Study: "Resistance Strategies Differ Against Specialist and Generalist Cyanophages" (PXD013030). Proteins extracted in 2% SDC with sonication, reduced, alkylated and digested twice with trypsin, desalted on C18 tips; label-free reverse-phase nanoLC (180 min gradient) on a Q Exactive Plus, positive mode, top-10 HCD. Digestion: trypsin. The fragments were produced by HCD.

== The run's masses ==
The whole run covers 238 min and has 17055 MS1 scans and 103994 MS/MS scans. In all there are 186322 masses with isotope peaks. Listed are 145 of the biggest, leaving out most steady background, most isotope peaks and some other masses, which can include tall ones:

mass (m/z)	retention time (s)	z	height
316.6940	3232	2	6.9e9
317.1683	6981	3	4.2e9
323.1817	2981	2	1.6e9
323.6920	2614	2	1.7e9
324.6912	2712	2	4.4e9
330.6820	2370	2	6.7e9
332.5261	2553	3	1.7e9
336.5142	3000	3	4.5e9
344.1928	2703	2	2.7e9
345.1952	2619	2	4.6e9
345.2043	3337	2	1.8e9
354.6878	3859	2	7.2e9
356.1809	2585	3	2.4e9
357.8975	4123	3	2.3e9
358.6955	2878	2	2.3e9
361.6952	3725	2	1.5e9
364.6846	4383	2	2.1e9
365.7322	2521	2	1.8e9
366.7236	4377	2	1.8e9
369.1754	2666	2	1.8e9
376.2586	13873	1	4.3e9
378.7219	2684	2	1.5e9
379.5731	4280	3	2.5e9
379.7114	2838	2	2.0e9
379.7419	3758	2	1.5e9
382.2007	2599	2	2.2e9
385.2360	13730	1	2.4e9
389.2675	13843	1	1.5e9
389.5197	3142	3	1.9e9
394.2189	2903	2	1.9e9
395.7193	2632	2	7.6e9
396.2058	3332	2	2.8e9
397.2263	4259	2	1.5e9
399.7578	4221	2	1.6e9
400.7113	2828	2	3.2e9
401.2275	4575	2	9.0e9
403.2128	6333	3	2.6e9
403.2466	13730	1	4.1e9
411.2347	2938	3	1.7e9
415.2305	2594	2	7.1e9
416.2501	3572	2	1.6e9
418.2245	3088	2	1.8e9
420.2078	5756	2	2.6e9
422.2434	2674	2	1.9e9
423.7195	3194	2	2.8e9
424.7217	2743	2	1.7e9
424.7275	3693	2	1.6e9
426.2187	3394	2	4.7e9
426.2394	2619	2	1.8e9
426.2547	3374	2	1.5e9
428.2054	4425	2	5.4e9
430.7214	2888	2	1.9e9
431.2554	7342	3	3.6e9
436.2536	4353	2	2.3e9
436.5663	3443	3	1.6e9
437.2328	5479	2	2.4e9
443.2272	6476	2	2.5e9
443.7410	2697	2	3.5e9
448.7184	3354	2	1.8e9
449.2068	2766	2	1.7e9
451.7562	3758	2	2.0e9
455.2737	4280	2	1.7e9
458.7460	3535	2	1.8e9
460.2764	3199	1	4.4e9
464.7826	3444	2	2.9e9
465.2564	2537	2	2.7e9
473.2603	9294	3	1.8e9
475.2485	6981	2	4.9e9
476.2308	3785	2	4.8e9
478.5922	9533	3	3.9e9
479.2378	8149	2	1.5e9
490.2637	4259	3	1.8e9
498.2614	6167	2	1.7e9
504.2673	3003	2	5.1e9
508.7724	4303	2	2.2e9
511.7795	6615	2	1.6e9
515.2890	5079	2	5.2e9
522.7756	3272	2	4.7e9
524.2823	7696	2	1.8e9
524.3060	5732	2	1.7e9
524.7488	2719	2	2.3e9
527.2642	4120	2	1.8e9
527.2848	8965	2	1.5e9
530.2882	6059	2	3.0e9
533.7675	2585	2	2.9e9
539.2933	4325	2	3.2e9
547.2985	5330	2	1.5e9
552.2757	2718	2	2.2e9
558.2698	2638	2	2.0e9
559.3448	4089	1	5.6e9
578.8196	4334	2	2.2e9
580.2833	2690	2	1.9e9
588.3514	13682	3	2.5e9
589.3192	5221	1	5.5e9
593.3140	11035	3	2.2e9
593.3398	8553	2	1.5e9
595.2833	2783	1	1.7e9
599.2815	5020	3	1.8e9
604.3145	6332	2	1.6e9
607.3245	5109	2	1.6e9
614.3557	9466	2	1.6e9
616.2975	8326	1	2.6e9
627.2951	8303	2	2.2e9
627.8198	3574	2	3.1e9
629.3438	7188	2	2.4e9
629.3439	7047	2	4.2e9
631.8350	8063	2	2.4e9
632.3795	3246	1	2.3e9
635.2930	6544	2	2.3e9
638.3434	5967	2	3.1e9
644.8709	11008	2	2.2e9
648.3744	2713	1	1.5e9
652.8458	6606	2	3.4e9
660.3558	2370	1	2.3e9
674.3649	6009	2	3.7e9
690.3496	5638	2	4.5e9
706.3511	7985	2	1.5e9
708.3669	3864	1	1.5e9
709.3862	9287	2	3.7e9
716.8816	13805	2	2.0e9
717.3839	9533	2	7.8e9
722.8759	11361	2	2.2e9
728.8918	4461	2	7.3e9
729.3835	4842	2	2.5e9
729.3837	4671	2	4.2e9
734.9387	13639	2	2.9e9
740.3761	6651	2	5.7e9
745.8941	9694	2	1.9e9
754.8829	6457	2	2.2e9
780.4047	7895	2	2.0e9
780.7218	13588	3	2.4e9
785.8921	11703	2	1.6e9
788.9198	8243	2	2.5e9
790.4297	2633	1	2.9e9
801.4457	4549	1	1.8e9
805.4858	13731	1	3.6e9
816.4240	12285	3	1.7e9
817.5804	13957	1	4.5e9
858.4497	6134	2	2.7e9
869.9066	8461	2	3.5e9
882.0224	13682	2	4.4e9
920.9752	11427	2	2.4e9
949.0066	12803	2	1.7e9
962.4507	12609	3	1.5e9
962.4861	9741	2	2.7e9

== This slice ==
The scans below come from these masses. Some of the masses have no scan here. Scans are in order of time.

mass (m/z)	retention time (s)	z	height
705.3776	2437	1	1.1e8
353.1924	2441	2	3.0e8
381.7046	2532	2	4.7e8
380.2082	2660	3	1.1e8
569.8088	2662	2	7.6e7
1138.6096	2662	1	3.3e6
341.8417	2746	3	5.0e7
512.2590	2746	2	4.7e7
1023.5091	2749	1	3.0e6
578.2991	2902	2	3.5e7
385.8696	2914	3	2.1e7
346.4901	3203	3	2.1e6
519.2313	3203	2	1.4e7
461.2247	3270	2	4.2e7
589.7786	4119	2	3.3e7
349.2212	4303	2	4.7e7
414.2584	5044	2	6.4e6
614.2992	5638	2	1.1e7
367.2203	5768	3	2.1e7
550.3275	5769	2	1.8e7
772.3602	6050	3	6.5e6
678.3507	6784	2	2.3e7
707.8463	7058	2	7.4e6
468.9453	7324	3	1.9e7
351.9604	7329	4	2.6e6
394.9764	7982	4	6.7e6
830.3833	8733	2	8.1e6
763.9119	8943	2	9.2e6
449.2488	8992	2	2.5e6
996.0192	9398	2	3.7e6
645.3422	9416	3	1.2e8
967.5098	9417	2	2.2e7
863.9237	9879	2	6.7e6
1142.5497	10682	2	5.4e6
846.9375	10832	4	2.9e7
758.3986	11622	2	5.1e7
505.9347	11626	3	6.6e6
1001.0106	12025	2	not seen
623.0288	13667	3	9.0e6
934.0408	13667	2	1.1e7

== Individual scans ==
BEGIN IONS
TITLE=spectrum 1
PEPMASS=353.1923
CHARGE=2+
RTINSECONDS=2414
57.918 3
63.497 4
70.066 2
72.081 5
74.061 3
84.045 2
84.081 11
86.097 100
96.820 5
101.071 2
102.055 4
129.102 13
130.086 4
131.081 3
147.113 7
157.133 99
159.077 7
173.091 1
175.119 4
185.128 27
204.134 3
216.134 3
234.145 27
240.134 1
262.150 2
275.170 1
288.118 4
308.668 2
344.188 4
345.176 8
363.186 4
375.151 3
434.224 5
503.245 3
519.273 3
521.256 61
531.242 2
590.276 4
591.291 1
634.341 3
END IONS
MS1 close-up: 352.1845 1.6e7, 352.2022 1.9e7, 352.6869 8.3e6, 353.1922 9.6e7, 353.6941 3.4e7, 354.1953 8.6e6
Proposed peptide: ALSAESK [99%]
Ions assigned: y1 at 147.113 | y2 at 234.145 | y3 at 363.186 | y4 at 434.224 | y5 at 521.256 | y6 at 634.341 | b2 at 185.128 | y1-H2O at 129.102 | y1-NH3 at 130.086 | y2-H2O at 216.134 | y3-H2O at 345.176 | y5-H2O at 503.245 | y6-H2O^2 at 308.668 | a2 at 157.133 | prec-H2O^2 at 344.188 | internal SA-CO at 131.081 | internal SA at 159.077 | internal SAE at 288.118 | internal SAES at 375.151 | immonium E-H2O at 84.045 | immonium K-NH3 at 84.081 | immonium L/I at 86.097 | immonium E at 102.055

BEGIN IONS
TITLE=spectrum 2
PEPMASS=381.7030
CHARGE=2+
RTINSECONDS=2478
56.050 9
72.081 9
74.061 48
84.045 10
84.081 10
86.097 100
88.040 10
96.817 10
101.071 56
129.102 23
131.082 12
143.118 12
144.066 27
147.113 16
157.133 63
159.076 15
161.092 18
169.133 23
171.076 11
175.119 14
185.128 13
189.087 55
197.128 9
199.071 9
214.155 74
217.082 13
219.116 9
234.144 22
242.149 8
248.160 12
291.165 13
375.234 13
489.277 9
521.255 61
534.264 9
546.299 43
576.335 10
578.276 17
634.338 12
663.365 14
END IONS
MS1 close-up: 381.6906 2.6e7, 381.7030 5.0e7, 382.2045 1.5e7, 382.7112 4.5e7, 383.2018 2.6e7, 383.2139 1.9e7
Compared with scan 1, the neutral mass is about 57.02 Da heavier. Recurring here: scan 1's y1, y2, y5 and y6. Moved by the same mass: that scan's b2 to 242.149.
Proposed peptide: [+57.0215]-ALSAESK [80%]
Ions assigned: y1 at 147.113 | y2 at 234.144 | y5 at 521.255 | y6 at 634.338 | b2 at 242.149 | y1-H2O at 129.102 | a1 at 101.071 | a2 at 214.155 | immonium E-H2O at 84.045 | immonium K-NH3 at 84.081 | immonium L/I at 86.097

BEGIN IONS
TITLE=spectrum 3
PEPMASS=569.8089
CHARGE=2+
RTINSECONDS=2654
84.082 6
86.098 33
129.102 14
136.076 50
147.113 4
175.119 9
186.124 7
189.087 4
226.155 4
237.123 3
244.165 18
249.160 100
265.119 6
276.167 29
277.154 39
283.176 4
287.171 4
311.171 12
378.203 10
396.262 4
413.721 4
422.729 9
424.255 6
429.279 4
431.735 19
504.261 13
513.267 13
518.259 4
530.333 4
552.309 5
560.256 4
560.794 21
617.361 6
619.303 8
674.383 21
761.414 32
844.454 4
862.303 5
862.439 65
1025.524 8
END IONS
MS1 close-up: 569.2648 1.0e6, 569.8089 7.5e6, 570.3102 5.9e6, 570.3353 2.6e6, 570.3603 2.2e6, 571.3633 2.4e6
Proposed peptide: LYTSGSTGKPK [99%]
Ions assigned: y1 at 147.113 | y2 at 244.165 | y4 at 429.279 | y5 at 530.333 | y6 at 617.361 | y7 at 674.383 | y8 at 761.414 | y9^2 at 431.735 | y10 at 1025.524 | y10^2 at 513.267 | b2 at 277.154 | b3 at 378.203 | y1-H2O at 129.102 | y2-H2O at 226.155 | y9-H2O at 844.454 | y9-H2O^2 at 422.729 | y10-H2O^2 at 504.261 | a2 at 249.160 | internal GK at 186.124 | internal TS at 189.087 | internal YT-CO at 237.123 | internal YT at 265.119 | internal GKP at 283.176 | internal TGK at 287.171 | immonium L/I at 86.098 | immonium Y at 136.076

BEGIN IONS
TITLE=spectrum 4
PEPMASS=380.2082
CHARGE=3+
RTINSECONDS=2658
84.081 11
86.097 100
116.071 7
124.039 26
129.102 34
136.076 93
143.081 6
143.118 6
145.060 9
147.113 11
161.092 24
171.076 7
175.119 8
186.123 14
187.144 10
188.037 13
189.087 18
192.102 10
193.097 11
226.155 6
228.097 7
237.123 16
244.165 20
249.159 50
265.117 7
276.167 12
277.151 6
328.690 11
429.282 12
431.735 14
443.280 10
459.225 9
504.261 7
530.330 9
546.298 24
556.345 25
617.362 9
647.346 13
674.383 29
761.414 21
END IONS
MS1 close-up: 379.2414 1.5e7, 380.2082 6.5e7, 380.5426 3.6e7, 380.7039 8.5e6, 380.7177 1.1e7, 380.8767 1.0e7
The same neutral mass as scan 3, at another charge and at about the same time. Shared peaks include scan 3's y1, y2, y4, y5, y6, y7, y8 and y9^2.
Proposed peptide: LYTSGSTGKPK [99%]
Ions assigned: y1 at 147.113 | y2 at 244.165 | y4 at 429.282 | y5 at 530.330 | y6 at 617.362 | y7 at 674.383 | y8 at 761.414 | y9^2 at 431.735 | b2 at 277.151 | y1-H2O at 129.102 | y2-H2O at 226.155 | y7-H2O^2 at 328.690 | y10-H2O^2 at 504.261 | a2 at 249.159 | internal SG at 145.060 | internal TS-CO at 161.092 | internal TS-H2O at 171.076 | internal GK at 186.123 | internal TS at 189.087 | internal YT-CO at 237.123 | internal YT at 265.117 | immonium K-NH3 at 84.081 | immonium L/I at 86.097 | immonium Y at 136.076

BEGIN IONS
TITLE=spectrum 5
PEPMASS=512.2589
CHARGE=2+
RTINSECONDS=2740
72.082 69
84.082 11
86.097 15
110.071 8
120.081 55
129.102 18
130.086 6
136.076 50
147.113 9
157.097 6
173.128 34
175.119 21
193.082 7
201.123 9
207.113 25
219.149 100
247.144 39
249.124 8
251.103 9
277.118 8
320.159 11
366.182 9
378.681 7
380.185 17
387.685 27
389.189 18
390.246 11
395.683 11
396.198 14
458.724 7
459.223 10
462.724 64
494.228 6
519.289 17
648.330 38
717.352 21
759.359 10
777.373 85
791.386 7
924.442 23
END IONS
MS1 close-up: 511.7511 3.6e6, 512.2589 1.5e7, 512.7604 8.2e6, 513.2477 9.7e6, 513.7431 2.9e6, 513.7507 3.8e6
Proposed peptide: VFEEESKR [99%]
Ions assigned: y1 at 175.119 | y3 at 390.246 | y4 at 519.289 | y5 at 648.330 | y6 at 777.373 | y6^2 at 389.189 | y7 at 924.442 | y7^2 at 462.724 | b2 at 247.144 | y6-H2O at 759.359 | y6-H2O^2 at 380.185 | a2 at 219.149 | internal FE-CO at 249.124 | internal FE at 277.118 | immonium V at 72.082 | immonium K-NH3 at 84.082 | immonium F at 120.081

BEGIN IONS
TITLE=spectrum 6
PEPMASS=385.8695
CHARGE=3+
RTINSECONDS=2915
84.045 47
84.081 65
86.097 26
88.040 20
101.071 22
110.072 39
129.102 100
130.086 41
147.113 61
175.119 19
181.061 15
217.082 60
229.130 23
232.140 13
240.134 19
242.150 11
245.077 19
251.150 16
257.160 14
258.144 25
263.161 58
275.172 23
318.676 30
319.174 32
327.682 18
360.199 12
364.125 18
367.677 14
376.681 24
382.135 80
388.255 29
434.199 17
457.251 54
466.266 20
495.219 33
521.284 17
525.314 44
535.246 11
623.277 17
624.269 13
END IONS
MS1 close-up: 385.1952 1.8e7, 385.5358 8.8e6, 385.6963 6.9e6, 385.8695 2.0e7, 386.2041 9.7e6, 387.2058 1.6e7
Proposed peptide: VHAVNVTDGSR as its M+1 isotope [85%]
Ions assigned: y1 at 175.119 | y3 at 319.174 | y4 at 434.199 | y5 at 535.246 | b5 at 521.284 | immonium D at 88.040 | immonium H at 110.072

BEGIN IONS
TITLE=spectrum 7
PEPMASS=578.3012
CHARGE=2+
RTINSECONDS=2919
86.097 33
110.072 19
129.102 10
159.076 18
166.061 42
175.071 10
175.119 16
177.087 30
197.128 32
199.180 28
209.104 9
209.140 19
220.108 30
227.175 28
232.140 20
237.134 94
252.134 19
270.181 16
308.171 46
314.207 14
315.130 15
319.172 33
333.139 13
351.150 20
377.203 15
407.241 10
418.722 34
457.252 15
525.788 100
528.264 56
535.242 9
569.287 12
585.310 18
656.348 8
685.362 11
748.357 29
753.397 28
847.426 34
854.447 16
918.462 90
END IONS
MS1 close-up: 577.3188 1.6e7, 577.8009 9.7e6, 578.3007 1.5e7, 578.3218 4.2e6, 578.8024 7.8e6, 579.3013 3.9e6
Proposed peptide: VHAVNVTDGSR as its M+1 isotope [99%]
Ions assigned: y1 at 175.119 | y3 at 319.172 | y5 at 535.242 | y7 at 748.357 | y8 at 847.426 | y9 at 918.462 | y10^2 at 528.264 | b2 at 237.134 | b3 at 308.171 | b4 at 407.241 | a2 at 209.140 | prec-NH3^2 at 569.287 | internal HA at 209.104 | immonium H at 110.072

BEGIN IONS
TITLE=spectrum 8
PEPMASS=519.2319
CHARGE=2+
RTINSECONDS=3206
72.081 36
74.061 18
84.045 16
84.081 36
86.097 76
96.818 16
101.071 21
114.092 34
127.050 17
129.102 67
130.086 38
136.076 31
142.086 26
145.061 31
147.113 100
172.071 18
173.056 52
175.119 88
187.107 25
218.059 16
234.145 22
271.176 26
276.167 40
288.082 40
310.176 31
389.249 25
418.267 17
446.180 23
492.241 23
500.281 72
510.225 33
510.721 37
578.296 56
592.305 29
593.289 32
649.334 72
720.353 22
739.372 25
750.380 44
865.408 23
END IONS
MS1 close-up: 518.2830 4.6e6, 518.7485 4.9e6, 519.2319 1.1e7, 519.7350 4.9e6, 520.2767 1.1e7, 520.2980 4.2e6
Proposed peptide: N[+0.9840]GDTAC[+57.0215]SAIK [95%]
Ions assigned: y1 at 147.113 | y4 at 418.267 | y5 at 578.296 | y6 at 649.334 | y7 at 750.380 | y8 at 865.408 | b2 at 173.056 | b3 at 288.082 | y1-H2O at 129.102 | y1-NH3 at 130.086 | a2 at 145.061 | prec-H2O^2 at 510.225 | prec-NH3^2 at 510.721 | immonium T at 74.061 | immonium K-NH3 at 84.081 | immonium L/I at 86.097

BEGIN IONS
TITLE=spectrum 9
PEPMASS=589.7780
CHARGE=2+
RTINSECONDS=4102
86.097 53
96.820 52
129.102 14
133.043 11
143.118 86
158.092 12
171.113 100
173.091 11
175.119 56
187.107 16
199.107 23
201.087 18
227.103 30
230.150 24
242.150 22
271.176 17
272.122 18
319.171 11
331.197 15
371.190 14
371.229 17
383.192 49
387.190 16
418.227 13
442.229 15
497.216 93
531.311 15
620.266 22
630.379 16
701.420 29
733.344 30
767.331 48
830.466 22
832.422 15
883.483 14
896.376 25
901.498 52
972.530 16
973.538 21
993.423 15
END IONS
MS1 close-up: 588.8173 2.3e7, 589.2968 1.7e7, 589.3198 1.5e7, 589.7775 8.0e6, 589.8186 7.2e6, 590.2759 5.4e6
Proposed peptide: VSC[+57.0215]VIDADSGR [99%]
Ions assigned: y1 at 175.119 | y3 at 319.171 | y6 at 620.266 | y7 at 733.344 | y8 at 832.422 | b2 at 187.107 | y1-NH3 at 158.092 | immonium L/I at 86.097 | immonium C(cam) at 133.043

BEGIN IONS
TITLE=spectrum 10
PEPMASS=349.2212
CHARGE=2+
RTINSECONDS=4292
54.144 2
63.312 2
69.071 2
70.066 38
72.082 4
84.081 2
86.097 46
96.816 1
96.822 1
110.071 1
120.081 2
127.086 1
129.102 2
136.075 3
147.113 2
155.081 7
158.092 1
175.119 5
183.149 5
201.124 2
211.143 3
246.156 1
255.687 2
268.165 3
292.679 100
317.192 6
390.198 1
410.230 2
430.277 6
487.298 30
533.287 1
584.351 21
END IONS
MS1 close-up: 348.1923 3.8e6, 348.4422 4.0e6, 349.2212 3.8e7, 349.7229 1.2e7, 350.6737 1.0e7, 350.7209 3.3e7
Proposed peptide: IPGLAAR [99%]
Ions assigned: y1 at 175.119 | y2 at 246.156 | y3 at 317.192 | y4 at 430.277 | y5 at 487.298 | y6 at 584.351 | y6^2 at 292.679 | b2 at 211.143 | b3 at 268.165 | y1-NH3 at 158.092 | a2 at 183.149 | internal PG-CO at 127.086 | internal PG at 155.081 | immonium P at 70.066 | immonium L/I at 86.097

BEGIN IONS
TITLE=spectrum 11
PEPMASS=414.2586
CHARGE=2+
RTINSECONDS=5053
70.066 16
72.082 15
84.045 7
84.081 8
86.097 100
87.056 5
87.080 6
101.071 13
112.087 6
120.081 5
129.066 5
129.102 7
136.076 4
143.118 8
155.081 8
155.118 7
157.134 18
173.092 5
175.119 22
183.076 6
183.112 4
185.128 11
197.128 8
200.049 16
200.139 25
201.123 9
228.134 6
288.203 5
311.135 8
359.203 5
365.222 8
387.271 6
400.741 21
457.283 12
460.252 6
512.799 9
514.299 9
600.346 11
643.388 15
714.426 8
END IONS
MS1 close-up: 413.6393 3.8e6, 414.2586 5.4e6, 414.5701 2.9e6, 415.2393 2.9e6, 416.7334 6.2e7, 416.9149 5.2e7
Proposed peptide: IAGGLLQR [90%]
Ions assigned: y1 at 175.119 | y6 at 643.388 | y7 at 714.426 | b2 at 185.128 | a2 at 157.134 | internal GGL at 228.134 | immonium Q-NH3 at 84.045 | immonium L/I at 86.097 | immonium Q at 101.071 | immonium R-NH3 at 112.087

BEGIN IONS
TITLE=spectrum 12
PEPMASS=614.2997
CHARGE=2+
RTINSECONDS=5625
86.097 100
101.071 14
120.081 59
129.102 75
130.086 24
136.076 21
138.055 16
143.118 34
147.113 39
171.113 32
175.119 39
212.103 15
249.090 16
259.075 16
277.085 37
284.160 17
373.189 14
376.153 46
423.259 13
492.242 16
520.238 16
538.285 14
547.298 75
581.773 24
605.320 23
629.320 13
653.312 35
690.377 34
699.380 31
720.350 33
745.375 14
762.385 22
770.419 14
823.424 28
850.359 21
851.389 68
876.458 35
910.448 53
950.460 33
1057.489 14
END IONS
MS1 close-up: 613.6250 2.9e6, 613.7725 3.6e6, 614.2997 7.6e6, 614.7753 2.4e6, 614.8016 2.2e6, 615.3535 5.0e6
Proposed peptide: VAM[+15.9949]SGLN[+0.9840]DLYK [99%]
Ions assigned: y1 at 147.113 | y3 at 423.259 | y4 at 538.285 | y5 at 653.312 | y7 at 823.424 | y8 at 910.448 | y9 at 1057.489 | b2 at 171.113 | y1-H2O at 129.102 | y1-NH3 at 130.086 | y9-H2O^2 at 520.238 | a2 at 143.118 | immonium L/I at 86.097 | immonium Y at 136.076

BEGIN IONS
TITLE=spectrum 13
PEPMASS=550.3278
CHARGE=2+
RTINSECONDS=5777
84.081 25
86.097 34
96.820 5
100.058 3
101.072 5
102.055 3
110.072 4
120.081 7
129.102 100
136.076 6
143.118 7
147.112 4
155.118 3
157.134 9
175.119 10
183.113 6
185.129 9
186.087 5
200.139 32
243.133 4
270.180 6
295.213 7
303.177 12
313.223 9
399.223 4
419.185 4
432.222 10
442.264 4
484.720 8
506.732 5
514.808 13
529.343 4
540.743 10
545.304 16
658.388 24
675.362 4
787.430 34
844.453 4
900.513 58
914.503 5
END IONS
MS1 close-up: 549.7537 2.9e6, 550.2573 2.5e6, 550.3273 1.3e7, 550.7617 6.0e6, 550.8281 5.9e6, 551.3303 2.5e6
Proposed peptide: AKLELLEQR [99%]
Ions assigned: y1 at 175.119 | y2 at 303.177 | y3 at 432.222 | y4 at 545.304 | y5 at 658.388 | y6 at 787.430 | y7 at 900.513 | y8^2 at 514.808 | b2 at 200.139 | b3 at 313.223 | b4 at 442.264 | b2-NH3 at 183.113 | b3-H2O at 295.213 | internal LE at 243.133 | immonium K-NH3 at 84.081 | immonium L/I at 86.097 | immonium Q at 101.072 | immonium E at 102.055

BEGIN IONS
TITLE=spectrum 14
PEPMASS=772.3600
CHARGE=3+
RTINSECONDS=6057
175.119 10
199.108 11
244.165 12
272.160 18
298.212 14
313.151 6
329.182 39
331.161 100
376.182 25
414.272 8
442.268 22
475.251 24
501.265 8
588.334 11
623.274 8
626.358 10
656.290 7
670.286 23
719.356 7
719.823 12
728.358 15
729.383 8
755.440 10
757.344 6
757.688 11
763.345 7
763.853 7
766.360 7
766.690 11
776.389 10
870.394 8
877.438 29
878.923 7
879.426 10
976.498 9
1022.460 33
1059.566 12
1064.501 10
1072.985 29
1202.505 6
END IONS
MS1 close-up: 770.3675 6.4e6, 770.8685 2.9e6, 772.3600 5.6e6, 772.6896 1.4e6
Proposed peptide: [+57.0215]-ITGDDWDRGEHVTGTEGVSAR [80%]
Ions assigned: y1 at 175.119 | y8 at 776.389 | y9 at 877.438 | y10 at 976.498 | y16^2 at 878.923 | y19^2 at 1022.460 | y20^2 at 1072.985 | b2 at 272.160 | b3 at 329.182 | b10 at 1202.505 | b11^2 at 670.286 | b12^2 at 719.823 | a2 at 244.165 | prec-H2O^3 at 766.360 | prec-NH3^3 at 766.690 | y16^2 13C at 879.426

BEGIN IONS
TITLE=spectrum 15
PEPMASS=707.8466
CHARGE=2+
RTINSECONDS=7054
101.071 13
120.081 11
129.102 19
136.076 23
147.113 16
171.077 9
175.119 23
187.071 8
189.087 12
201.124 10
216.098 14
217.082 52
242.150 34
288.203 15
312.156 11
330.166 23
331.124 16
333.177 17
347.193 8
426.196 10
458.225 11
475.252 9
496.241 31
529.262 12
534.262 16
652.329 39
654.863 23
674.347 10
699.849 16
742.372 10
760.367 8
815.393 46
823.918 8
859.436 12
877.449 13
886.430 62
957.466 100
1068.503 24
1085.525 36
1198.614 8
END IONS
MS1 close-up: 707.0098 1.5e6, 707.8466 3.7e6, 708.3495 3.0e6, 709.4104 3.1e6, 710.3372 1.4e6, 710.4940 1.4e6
Proposed peptide: TDIQAAYGVYGEK [99%]
Ions assigned: y1 at 147.113 | y3 at 333.177 | y4 at 496.241 | y6 at 652.329 | y7 at 815.393 | y8 at 886.430 | y9 at 957.466 | y10 at 1085.525 | y11 at 1198.614 | b2 at 217.082 | b3 at 330.166 | b4 at 458.225 | b5 at 529.262 | y1-H2O at 129.102 | y10-NH3 at 1068.503 | y10-H2O^2 at 534.262 | b3-H2O at 312.156 | a2 at 189.087 | internal GE at 187.071 | internal IQ at 242.150 | immonium Q at 101.071 | immonium Y at 136.076

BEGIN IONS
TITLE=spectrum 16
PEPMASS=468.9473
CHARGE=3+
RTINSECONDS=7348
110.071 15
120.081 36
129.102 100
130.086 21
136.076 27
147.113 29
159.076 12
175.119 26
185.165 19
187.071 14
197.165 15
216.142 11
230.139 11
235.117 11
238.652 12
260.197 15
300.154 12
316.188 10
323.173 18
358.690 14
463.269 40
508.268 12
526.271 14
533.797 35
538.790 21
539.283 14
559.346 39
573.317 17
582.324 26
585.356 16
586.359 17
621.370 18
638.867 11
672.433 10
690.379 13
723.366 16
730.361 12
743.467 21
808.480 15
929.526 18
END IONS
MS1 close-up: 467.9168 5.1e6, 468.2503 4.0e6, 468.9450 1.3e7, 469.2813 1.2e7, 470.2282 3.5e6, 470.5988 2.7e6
Proposed peptide: KLPHGEAIGELLK [99%]
Ions assigned: y1 at 147.113 | y2 at 260.197 | y5 at 559.346 | y6 at 672.433 | y7 at 743.467 | y9 at 929.526 | y10^2 at 533.797 | y11^2 at 582.324 | y12^2 at 638.867 | b4^2 at 238.652 | b11^2 at 573.317 | y1-H2O at 129.102 | y1-NH3 at 130.086 | b4-NH3^2 at 230.139 | b6-NH3^2 at 323.173 | b7-NH3^2 at 358.690 | b10-NH3^2 at 508.268 | prec-NH3^3 at 463.269 | internal GE-CO at 159.076 | internal GE at 187.071 | internal PH at 235.117 | internal IGE at 300.154 | immonium H at 110.071

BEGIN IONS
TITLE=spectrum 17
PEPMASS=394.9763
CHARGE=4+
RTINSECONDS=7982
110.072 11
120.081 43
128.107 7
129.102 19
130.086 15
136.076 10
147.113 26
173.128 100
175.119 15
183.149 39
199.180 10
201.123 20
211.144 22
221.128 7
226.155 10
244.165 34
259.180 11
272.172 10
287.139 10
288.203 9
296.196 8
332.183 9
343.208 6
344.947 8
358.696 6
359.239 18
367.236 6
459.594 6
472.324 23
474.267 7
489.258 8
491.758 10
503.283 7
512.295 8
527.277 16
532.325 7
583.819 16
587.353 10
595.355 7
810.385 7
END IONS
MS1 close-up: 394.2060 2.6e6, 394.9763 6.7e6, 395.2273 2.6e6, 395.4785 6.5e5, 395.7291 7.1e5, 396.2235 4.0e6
Proposed peptide: SIPLIASYHTHLPK [99%]
Ions assigned: y1 at 147.113 | y2 at 244.165 | y5 at 595.355 | y8^2 at 491.758 | y9^2 at 527.277 | y10^2 at 583.819 | y12^3 at 459.594 | y12^4 at 344.947 | b2 at 201.123 | y1-H2O at 129.102 | y1-NH3 at 130.086 | y2-H2O at 226.155 | a2 at 173.128 | internal IP-CO at 183.149 | internal IP at 211.144 | internal HTHL at 489.258 | immonium H at 110.072 | immonium Y at 136.076

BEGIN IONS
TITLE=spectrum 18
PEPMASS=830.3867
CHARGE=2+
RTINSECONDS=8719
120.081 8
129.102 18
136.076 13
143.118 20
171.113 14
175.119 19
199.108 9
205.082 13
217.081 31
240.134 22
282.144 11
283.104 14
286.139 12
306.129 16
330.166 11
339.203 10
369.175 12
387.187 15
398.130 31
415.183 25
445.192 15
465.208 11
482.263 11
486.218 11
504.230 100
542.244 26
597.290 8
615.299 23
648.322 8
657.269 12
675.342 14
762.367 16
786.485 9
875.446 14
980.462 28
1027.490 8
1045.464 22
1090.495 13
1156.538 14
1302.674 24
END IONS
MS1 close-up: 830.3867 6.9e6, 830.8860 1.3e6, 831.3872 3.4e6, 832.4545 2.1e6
Proposed peptide: AVDTLDPDSLEPTTDA [99%]
Ions assigned: y2 at 205.082 | y3 at 306.129 | y5 at 504.230 | y10 at 1045.464 | b2 at 171.113 | b3 at 286.139 | b4 at 387.187 | b6 at 615.299 | b10 at 1027.490 | b11 at 1156.538 | y5-H2O at 486.218 | b4-H2O at 369.175 | b5-H2O at 482.263 | b6-H2O at 597.290 | a2 at 143.118 | internal PT at 199.108 | internal DT at 217.081 | internal DTL at 330.166 | internal PTTD at 415.183 | internal DTLD at 445.192 | internal PDSLE at 542.244

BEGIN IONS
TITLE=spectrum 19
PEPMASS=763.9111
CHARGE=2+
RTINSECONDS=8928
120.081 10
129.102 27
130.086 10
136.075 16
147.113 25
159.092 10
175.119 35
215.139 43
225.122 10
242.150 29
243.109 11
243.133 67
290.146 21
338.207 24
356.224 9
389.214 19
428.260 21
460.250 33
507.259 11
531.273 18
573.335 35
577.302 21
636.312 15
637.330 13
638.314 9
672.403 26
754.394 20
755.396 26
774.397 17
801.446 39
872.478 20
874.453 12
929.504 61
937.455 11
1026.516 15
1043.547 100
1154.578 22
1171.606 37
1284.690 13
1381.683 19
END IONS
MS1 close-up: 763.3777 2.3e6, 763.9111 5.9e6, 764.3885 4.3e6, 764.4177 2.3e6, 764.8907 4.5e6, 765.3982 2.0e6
Proposed peptide: ELLQNGAEVLAVDR [99%]
Ions assigned: y1 at 175.119 | y2 at 290.146 | y3 at 389.214 | y4 at 460.250 | y5 at 573.335 | y6 at 672.403 | y7 at 801.446 | y8 at 872.478 | y9 at 929.504 | y10 at 1043.547 | y11 at 1171.606 | y12 at 1284.690 | b2 at 243.133 | y10-NH3 at 1026.516 | y11-NH3 at 1154.578 | y11-H2O^2 at 577.302 | b2-H2O at 225.122 | b3-H2O at 338.207 | b6-H2O at 637.330 | b6-NH3 at 638.314 | b9-NH3 at 937.455 | a2 at 215.139 | prec-NH3^2 at 755.396 | internal LQ at 242.150 | internal QN at 243.109

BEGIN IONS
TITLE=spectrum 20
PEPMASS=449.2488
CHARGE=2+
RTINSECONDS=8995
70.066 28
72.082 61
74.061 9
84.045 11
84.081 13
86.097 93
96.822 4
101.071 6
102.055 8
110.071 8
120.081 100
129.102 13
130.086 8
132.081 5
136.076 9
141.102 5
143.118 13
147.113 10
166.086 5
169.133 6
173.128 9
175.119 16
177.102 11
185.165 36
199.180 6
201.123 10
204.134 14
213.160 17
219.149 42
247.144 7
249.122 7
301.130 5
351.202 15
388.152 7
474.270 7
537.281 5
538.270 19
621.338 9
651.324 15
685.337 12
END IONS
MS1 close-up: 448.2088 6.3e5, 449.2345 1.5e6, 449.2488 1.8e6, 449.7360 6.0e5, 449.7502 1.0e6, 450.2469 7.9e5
Proposed peptide: VLFPM[+15.9949]FK [98%]
Ions assigned: y1 at 147.113 | y4 at 538.270 | y5 at 685.337 | b2 at 213.160 | y1-H2O at 129.102 | y1-NH3 at 130.086 | y4-CH4SO at 474.270 | y5-CH4SO at 621.338 | a2 at 185.165 | immonium P at 70.066 | immonium V at 72.082 | immonium K-NH3 at 84.081 | immonium L/I at 86.097 | immonium F at 120.081

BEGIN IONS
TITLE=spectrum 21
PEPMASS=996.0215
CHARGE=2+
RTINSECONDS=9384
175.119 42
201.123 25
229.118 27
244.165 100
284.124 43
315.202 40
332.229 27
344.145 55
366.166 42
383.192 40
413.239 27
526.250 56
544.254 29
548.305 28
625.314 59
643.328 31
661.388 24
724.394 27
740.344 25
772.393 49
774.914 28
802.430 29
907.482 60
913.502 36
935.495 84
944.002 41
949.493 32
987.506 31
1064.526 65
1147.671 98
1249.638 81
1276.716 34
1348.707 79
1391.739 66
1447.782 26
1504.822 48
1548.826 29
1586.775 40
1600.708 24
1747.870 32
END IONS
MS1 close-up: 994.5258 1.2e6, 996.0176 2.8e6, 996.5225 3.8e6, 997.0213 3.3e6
Proposed peptide: VEDVTVVK[+57.0215]DFGTSLEAPK [90%]
Ions assigned: y2 at 244.165 | y3 at 315.202 | y8 at 802.430 | y9 at 949.493 | y10 at 1064.526 | y11 at 1249.638 | y12 at 1348.707 | y13 at 1447.782 | y13^2 at 724.394 | y14 at 1548.826 | y14^2 at 774.914 | b2 at 229.118 | b3 at 344.145 | b5 at 544.254 | b6 at 643.328 | b16 at 1747.870 | b5-H2O at 526.250 | a2 at 201.123 | prec-NH3^2 at 987.506

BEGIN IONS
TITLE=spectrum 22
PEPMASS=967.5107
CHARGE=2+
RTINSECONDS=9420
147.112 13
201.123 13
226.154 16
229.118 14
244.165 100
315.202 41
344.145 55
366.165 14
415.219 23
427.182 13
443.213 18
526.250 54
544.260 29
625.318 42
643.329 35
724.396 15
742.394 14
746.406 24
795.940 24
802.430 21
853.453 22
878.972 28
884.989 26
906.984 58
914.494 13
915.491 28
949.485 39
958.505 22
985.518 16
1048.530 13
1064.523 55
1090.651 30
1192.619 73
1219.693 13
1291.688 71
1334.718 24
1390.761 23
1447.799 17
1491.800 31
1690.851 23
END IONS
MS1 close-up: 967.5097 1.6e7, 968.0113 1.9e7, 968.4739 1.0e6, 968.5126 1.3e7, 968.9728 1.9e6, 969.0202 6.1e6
Against scan 21, the neutral mass is about 57.02 Da lighter. The peaks in common include scan 21's b2, b3, b5, b6, y2, y3, y8 and y10. Shifted by that mass: scan 21's b16 to 1690.851, y11 to 1192.619, y12 to 1291.688, y13 to 1390.761, y14 to 1491.800.
Proposed peptide: VEDVTVVKDFGTSLEAPK [99%]
Ions assigned: y1 at 147.112 | y2 at 244.165 | y3 at 315.202 | y8 at 802.430 | y10 at 1064.523 | y11 at 1192.619 | y12 at 1291.688 | y13 at 1390.761 | y14 at 1491.800 | y14^2 at 746.406 | y15^2 at 795.940 | y16^2 at 853.453 | b2 at 229.118 | b3 at 344.145 | b4 at 443.213 | b5 at 544.260 | b6 at 643.329 | b7 at 742.394 | b9 at 985.518 | b16 at 1690.851 | y2-H2O at 226.154 | b5-H2O at 526.250 | b6-H2O at 625.318 | a2 at 201.123 | a4 at 415.219 | prec-H2O^2 at 958.505

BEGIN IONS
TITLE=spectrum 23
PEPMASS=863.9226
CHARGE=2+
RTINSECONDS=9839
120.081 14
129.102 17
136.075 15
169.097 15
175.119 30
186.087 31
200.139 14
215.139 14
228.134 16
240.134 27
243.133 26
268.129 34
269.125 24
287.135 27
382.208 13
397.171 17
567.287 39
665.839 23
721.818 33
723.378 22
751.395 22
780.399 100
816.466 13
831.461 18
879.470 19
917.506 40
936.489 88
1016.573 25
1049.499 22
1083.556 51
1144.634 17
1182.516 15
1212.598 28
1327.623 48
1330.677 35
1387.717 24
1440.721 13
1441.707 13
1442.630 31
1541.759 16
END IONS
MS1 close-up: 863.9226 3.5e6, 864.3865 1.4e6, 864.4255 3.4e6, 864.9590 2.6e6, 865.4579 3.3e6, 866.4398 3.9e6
Proposed peptide: GQTLDEFGVGGVGSTFR [99%]
Ions assigned: y1 at 175.119 | y5 at 567.287 | y7 at 723.378 | y8 at 780.399 | y9 at 879.470 | y10 at 936.489 | y11 at 1083.556 | y12 at 1212.598 | y13 at 1327.623 | y14 at 1440.721 | y15 at 1541.759 | b2 at 186.087 | b3 at 287.135 | b3-H2O at 269.125 | b4-H2O at 382.208 | internal TL at 215.139 | immonium F at 120.081

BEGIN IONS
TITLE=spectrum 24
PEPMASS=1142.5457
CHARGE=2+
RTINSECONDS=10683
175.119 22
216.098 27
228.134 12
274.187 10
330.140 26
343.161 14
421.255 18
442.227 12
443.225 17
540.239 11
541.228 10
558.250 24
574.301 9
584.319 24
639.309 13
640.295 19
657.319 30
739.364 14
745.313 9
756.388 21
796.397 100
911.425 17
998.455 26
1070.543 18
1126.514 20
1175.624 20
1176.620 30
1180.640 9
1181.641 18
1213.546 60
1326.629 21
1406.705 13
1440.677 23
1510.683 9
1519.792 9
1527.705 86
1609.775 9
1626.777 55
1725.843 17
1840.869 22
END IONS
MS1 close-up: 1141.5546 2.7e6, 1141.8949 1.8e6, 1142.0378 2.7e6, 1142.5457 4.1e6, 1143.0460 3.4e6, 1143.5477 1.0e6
Proposed peptide: SQNLDVVSNLSQSDPDYFVR as its M+1 isotope [99%]
Ions assigned: y1 at 175.119 | y2 at 274.187 | y3 at 421.255 | y4 at 584.319 | y6 at 796.397 | y7 at 911.425 | y8 at 998.455 | y9 at 1126.514 | y10 at 1213.546 | y11 at 1326.629 | y12 at 1440.677 | y13 at 1527.705 | y14 at 1626.777 | y15 at 1725.843 | y16 at 1840.869 | b2 at 216.098 | b3 at 330.140 | b4 at 443.225 | b5 at 558.250 | b6 at 657.319 | b7 at 756.388 | b10 at 1070.543 | y13-NH3 at 1510.683 | b5-H2O at 540.239 | b5-NH3 at 541.228 | b6-H2O at 639.309 | b6-NH3 at 640.295 | b7-NH3 at 739.364 | internal NL at 228.134 | internal NLD at 343.161 | internal NLDV at 442.227

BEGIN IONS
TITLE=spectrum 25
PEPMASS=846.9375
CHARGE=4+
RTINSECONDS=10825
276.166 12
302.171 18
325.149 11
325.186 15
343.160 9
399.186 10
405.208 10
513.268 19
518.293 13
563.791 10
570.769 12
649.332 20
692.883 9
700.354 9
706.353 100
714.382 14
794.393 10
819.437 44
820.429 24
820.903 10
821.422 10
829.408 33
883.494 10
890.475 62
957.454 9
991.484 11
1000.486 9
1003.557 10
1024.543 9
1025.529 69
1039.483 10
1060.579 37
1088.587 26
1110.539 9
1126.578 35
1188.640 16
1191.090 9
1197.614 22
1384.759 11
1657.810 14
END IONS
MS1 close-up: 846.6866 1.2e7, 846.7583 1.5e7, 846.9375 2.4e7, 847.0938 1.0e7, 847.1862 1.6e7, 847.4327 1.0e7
Proposed peptide: no reliable match

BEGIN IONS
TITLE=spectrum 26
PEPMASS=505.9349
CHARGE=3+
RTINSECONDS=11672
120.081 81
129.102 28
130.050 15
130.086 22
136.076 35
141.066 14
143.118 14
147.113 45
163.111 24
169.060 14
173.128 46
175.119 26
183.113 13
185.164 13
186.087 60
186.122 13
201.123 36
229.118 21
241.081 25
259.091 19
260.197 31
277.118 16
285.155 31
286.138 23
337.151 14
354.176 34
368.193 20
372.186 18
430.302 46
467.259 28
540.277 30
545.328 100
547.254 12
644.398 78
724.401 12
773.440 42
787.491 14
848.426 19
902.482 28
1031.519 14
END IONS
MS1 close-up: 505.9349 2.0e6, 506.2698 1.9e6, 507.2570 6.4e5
Proposed peptide: ANVSIEEEVDGLIK [99%]
Ions assigned: y1 at 147.113 | y2 at 260.197 | y4 at 430.302 | y5 at 545.328 | y6 at 644.398 | y7 at 773.440 | y8 at 902.482 | y9 at 1031.519 | b2 at 186.087 | b3 at 285.155 | b4 at 372.186 | y1-H2O at 129.102 | y1-NH3 at 130.086 | b2-NH3 at 169.060 | b4-H2O at 354.176 | b5-H2O at 467.259 | internal SI-CO at 173.128 | internal SI-H2O at 183.113 | internal SI at 201.123 | internal EV at 229.118 | internal EE-H2O at 241.081 | internal EE at 259.091 | internal DGL at 286.138

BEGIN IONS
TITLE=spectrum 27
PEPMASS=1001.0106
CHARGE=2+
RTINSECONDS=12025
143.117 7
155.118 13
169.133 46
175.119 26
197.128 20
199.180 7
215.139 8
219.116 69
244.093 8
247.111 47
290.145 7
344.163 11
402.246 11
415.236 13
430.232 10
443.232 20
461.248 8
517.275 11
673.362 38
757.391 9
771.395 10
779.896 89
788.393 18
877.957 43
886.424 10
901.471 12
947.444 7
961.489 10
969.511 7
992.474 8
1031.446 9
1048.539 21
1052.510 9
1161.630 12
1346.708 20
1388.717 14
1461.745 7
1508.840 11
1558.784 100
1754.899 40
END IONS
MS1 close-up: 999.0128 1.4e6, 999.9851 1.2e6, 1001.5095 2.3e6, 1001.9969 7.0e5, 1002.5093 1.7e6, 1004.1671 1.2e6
Proposed peptide: M[+15.9949]VPVPDGQLFLDGVDINR [99%]
Ions assigned: y1 at 175.119 | y3 at 402.246 | y4 at 517.275 | y6 at 673.362 | y7 at 788.393 | y8 at 901.471 | y9 at 1048.539 | y10 at 1161.630 | y12 at 1346.708 | y13 at 1461.745 | y14 at 1558.784 | y14^2 at 779.896 | y16 at 1754.899 | y16^2 at 877.957 | b2 at 247.111 | b3 at 344.163 | b4 at 443.232 | a2 at 219.116 | a4 at 415.236 | internal VP-CO at 169.133 | internal VP at 197.128

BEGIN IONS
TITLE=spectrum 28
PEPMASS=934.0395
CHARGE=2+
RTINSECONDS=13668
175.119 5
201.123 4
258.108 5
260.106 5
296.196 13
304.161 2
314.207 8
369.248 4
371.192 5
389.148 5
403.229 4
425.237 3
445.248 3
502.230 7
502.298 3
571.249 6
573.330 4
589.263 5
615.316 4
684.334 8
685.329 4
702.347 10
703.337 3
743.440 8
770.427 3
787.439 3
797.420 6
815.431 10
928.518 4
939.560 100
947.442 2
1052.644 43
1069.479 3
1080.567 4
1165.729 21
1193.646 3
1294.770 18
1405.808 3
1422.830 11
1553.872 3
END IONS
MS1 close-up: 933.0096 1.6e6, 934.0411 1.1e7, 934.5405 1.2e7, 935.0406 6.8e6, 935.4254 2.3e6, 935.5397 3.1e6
Proposed peptide: LSLMQEILPVGLAVVER [99%]
Ions assigned: y1 at 175.119 | y2 at 304.161 | y3 at 403.229 | y4 at 502.298 | y5 at 573.330 | y7 at 743.440 | y9 at 939.560 | y10 at 1052.644 | y11 at 1165.729 | y12 at 1294.770 | y13 at 1422.830 | y14 at 1553.872 | b2 at 201.123 | b3 at 314.207 | b4 at 445.248 | b6 at 702.347 | b7 at 815.431 | b8 at 928.518 | y13-NH3 at 1405.808 | b3-H2O at 296.196 | b6-H2O at 684.334 | b7-H2O at 797.420 | a7 at 787.439 | internal QE at 258.108 | internal MQ at 260.106 | internal QEI at 371.192 | internal MQE at 389.148 | internal LMQE at 502.230

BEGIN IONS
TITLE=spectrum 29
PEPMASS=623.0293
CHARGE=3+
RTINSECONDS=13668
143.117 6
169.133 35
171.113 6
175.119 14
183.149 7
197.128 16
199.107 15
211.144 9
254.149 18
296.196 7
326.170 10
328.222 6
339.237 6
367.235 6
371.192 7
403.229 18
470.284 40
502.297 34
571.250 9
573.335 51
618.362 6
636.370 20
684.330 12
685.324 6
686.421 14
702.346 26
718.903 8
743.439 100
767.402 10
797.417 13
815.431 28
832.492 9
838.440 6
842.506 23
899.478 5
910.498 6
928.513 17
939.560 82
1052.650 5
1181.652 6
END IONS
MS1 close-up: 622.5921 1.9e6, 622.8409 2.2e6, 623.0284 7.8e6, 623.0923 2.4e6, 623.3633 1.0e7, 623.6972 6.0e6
The same neutral mass as scan 28, in a different charge state and at about the same time. The peaks in common include that scan's b8, y1, y3, y4, y5, y7, y9 and y10.
Proposed peptide: LSLMQEILPVGLAVVER [99%]
Ions assigned: y1 at 175.119 | y3 at 403.229 | y4 at 502.297 | y5 at 573.335 | y6 at 686.421 | y7 at 743.439 | y8 at 842.506 | y9 at 939.560 | y9^2 at 470.284 | y10 at 1052.650 | b6 at 702.346 | b7 at 815.431 | b8 at 928.513 | b11 at 1181.652 | b3-H2O at 296.196 | b6-H2O at 684.330 | b6-NH3 at 685.324 | b7-H2O at 797.417 | b8-H2O at 910.498 | internal GL-CO at 143.117 | internal PV-CO at 169.133 | internal GL at 171.113 | internal LP-CO at 183.149 | internal PV at 197.128 | internal LP at 211.144 | internal PVG at 254.149 | internal LPVG at 367.235 | internal QEI at 371.192

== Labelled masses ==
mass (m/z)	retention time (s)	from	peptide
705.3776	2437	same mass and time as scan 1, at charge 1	ALSAESK
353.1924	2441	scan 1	ALSAESK
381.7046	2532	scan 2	[+57.0215]-ALSAESK (uncertain)
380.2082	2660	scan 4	LYTSGSTGKPK
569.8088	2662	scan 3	LYTSGSTGKPK
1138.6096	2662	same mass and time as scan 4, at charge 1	LYTSGSTGKPK
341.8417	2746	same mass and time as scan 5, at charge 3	VFEEESKR
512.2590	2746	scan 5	VFEEESKR
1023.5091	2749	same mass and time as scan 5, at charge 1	VFEEESKR
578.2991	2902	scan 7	VHAVNVTDGSR as its M+1 isotope
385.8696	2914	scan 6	VHAVNVTDGSR as its M+1 isotope
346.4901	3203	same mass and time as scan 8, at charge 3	N[+0.9840]GDTAC[+57.0215]SAIK
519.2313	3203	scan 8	N[+0.9840]GDTAC[+57.0215]SAIK
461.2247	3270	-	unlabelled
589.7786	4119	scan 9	VSC[+57.0215]VIDADSGR
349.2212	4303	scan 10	IPGLAAR
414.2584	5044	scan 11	IAGGLLQR
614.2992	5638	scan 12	VAM[+15.9949]SGLN[+0.9840]DLYK
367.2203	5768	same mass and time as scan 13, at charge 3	AKLELLEQR
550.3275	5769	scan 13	AKLELLEQR
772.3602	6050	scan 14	[+57.0215]-ITGDDWDRGEHVTGTEGVSAR (uncertain)
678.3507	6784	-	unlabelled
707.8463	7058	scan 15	TDIQAAYGVYGEK
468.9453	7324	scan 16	KLPHGEAIGELLK
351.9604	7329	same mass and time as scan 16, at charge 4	KLPHGEAIGELLK
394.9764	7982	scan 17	SIPLIASYHTHLPK
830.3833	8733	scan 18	AVDTLDPDSLEPTTDA
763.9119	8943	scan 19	ELLQNGAEVLAVDR
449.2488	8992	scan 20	VLFPM[+15.9949]FK
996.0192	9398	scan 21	VEDVTVVK[+57.0215]DFGTSLEAPK
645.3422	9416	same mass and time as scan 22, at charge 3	VEDVTVVKDFGTSLEAPK
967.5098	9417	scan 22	VEDVTVVKDFGTSLEAPK
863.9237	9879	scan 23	GQTLDEFGVGGVGSTFR
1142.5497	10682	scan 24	SQNLDVVSNLSQSDPDYFVR as its M+1 isotope
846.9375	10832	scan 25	unlabelled
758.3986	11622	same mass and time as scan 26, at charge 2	ANVSIEEEVDGLIK
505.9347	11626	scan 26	ANVSIEEEVDGLIK
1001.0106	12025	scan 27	M[+15.9949]VPVPDGQLFLDGVDINR
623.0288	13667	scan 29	LSLMQEILPVGLAVVER
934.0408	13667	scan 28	LSLMQEILPVGLAVVER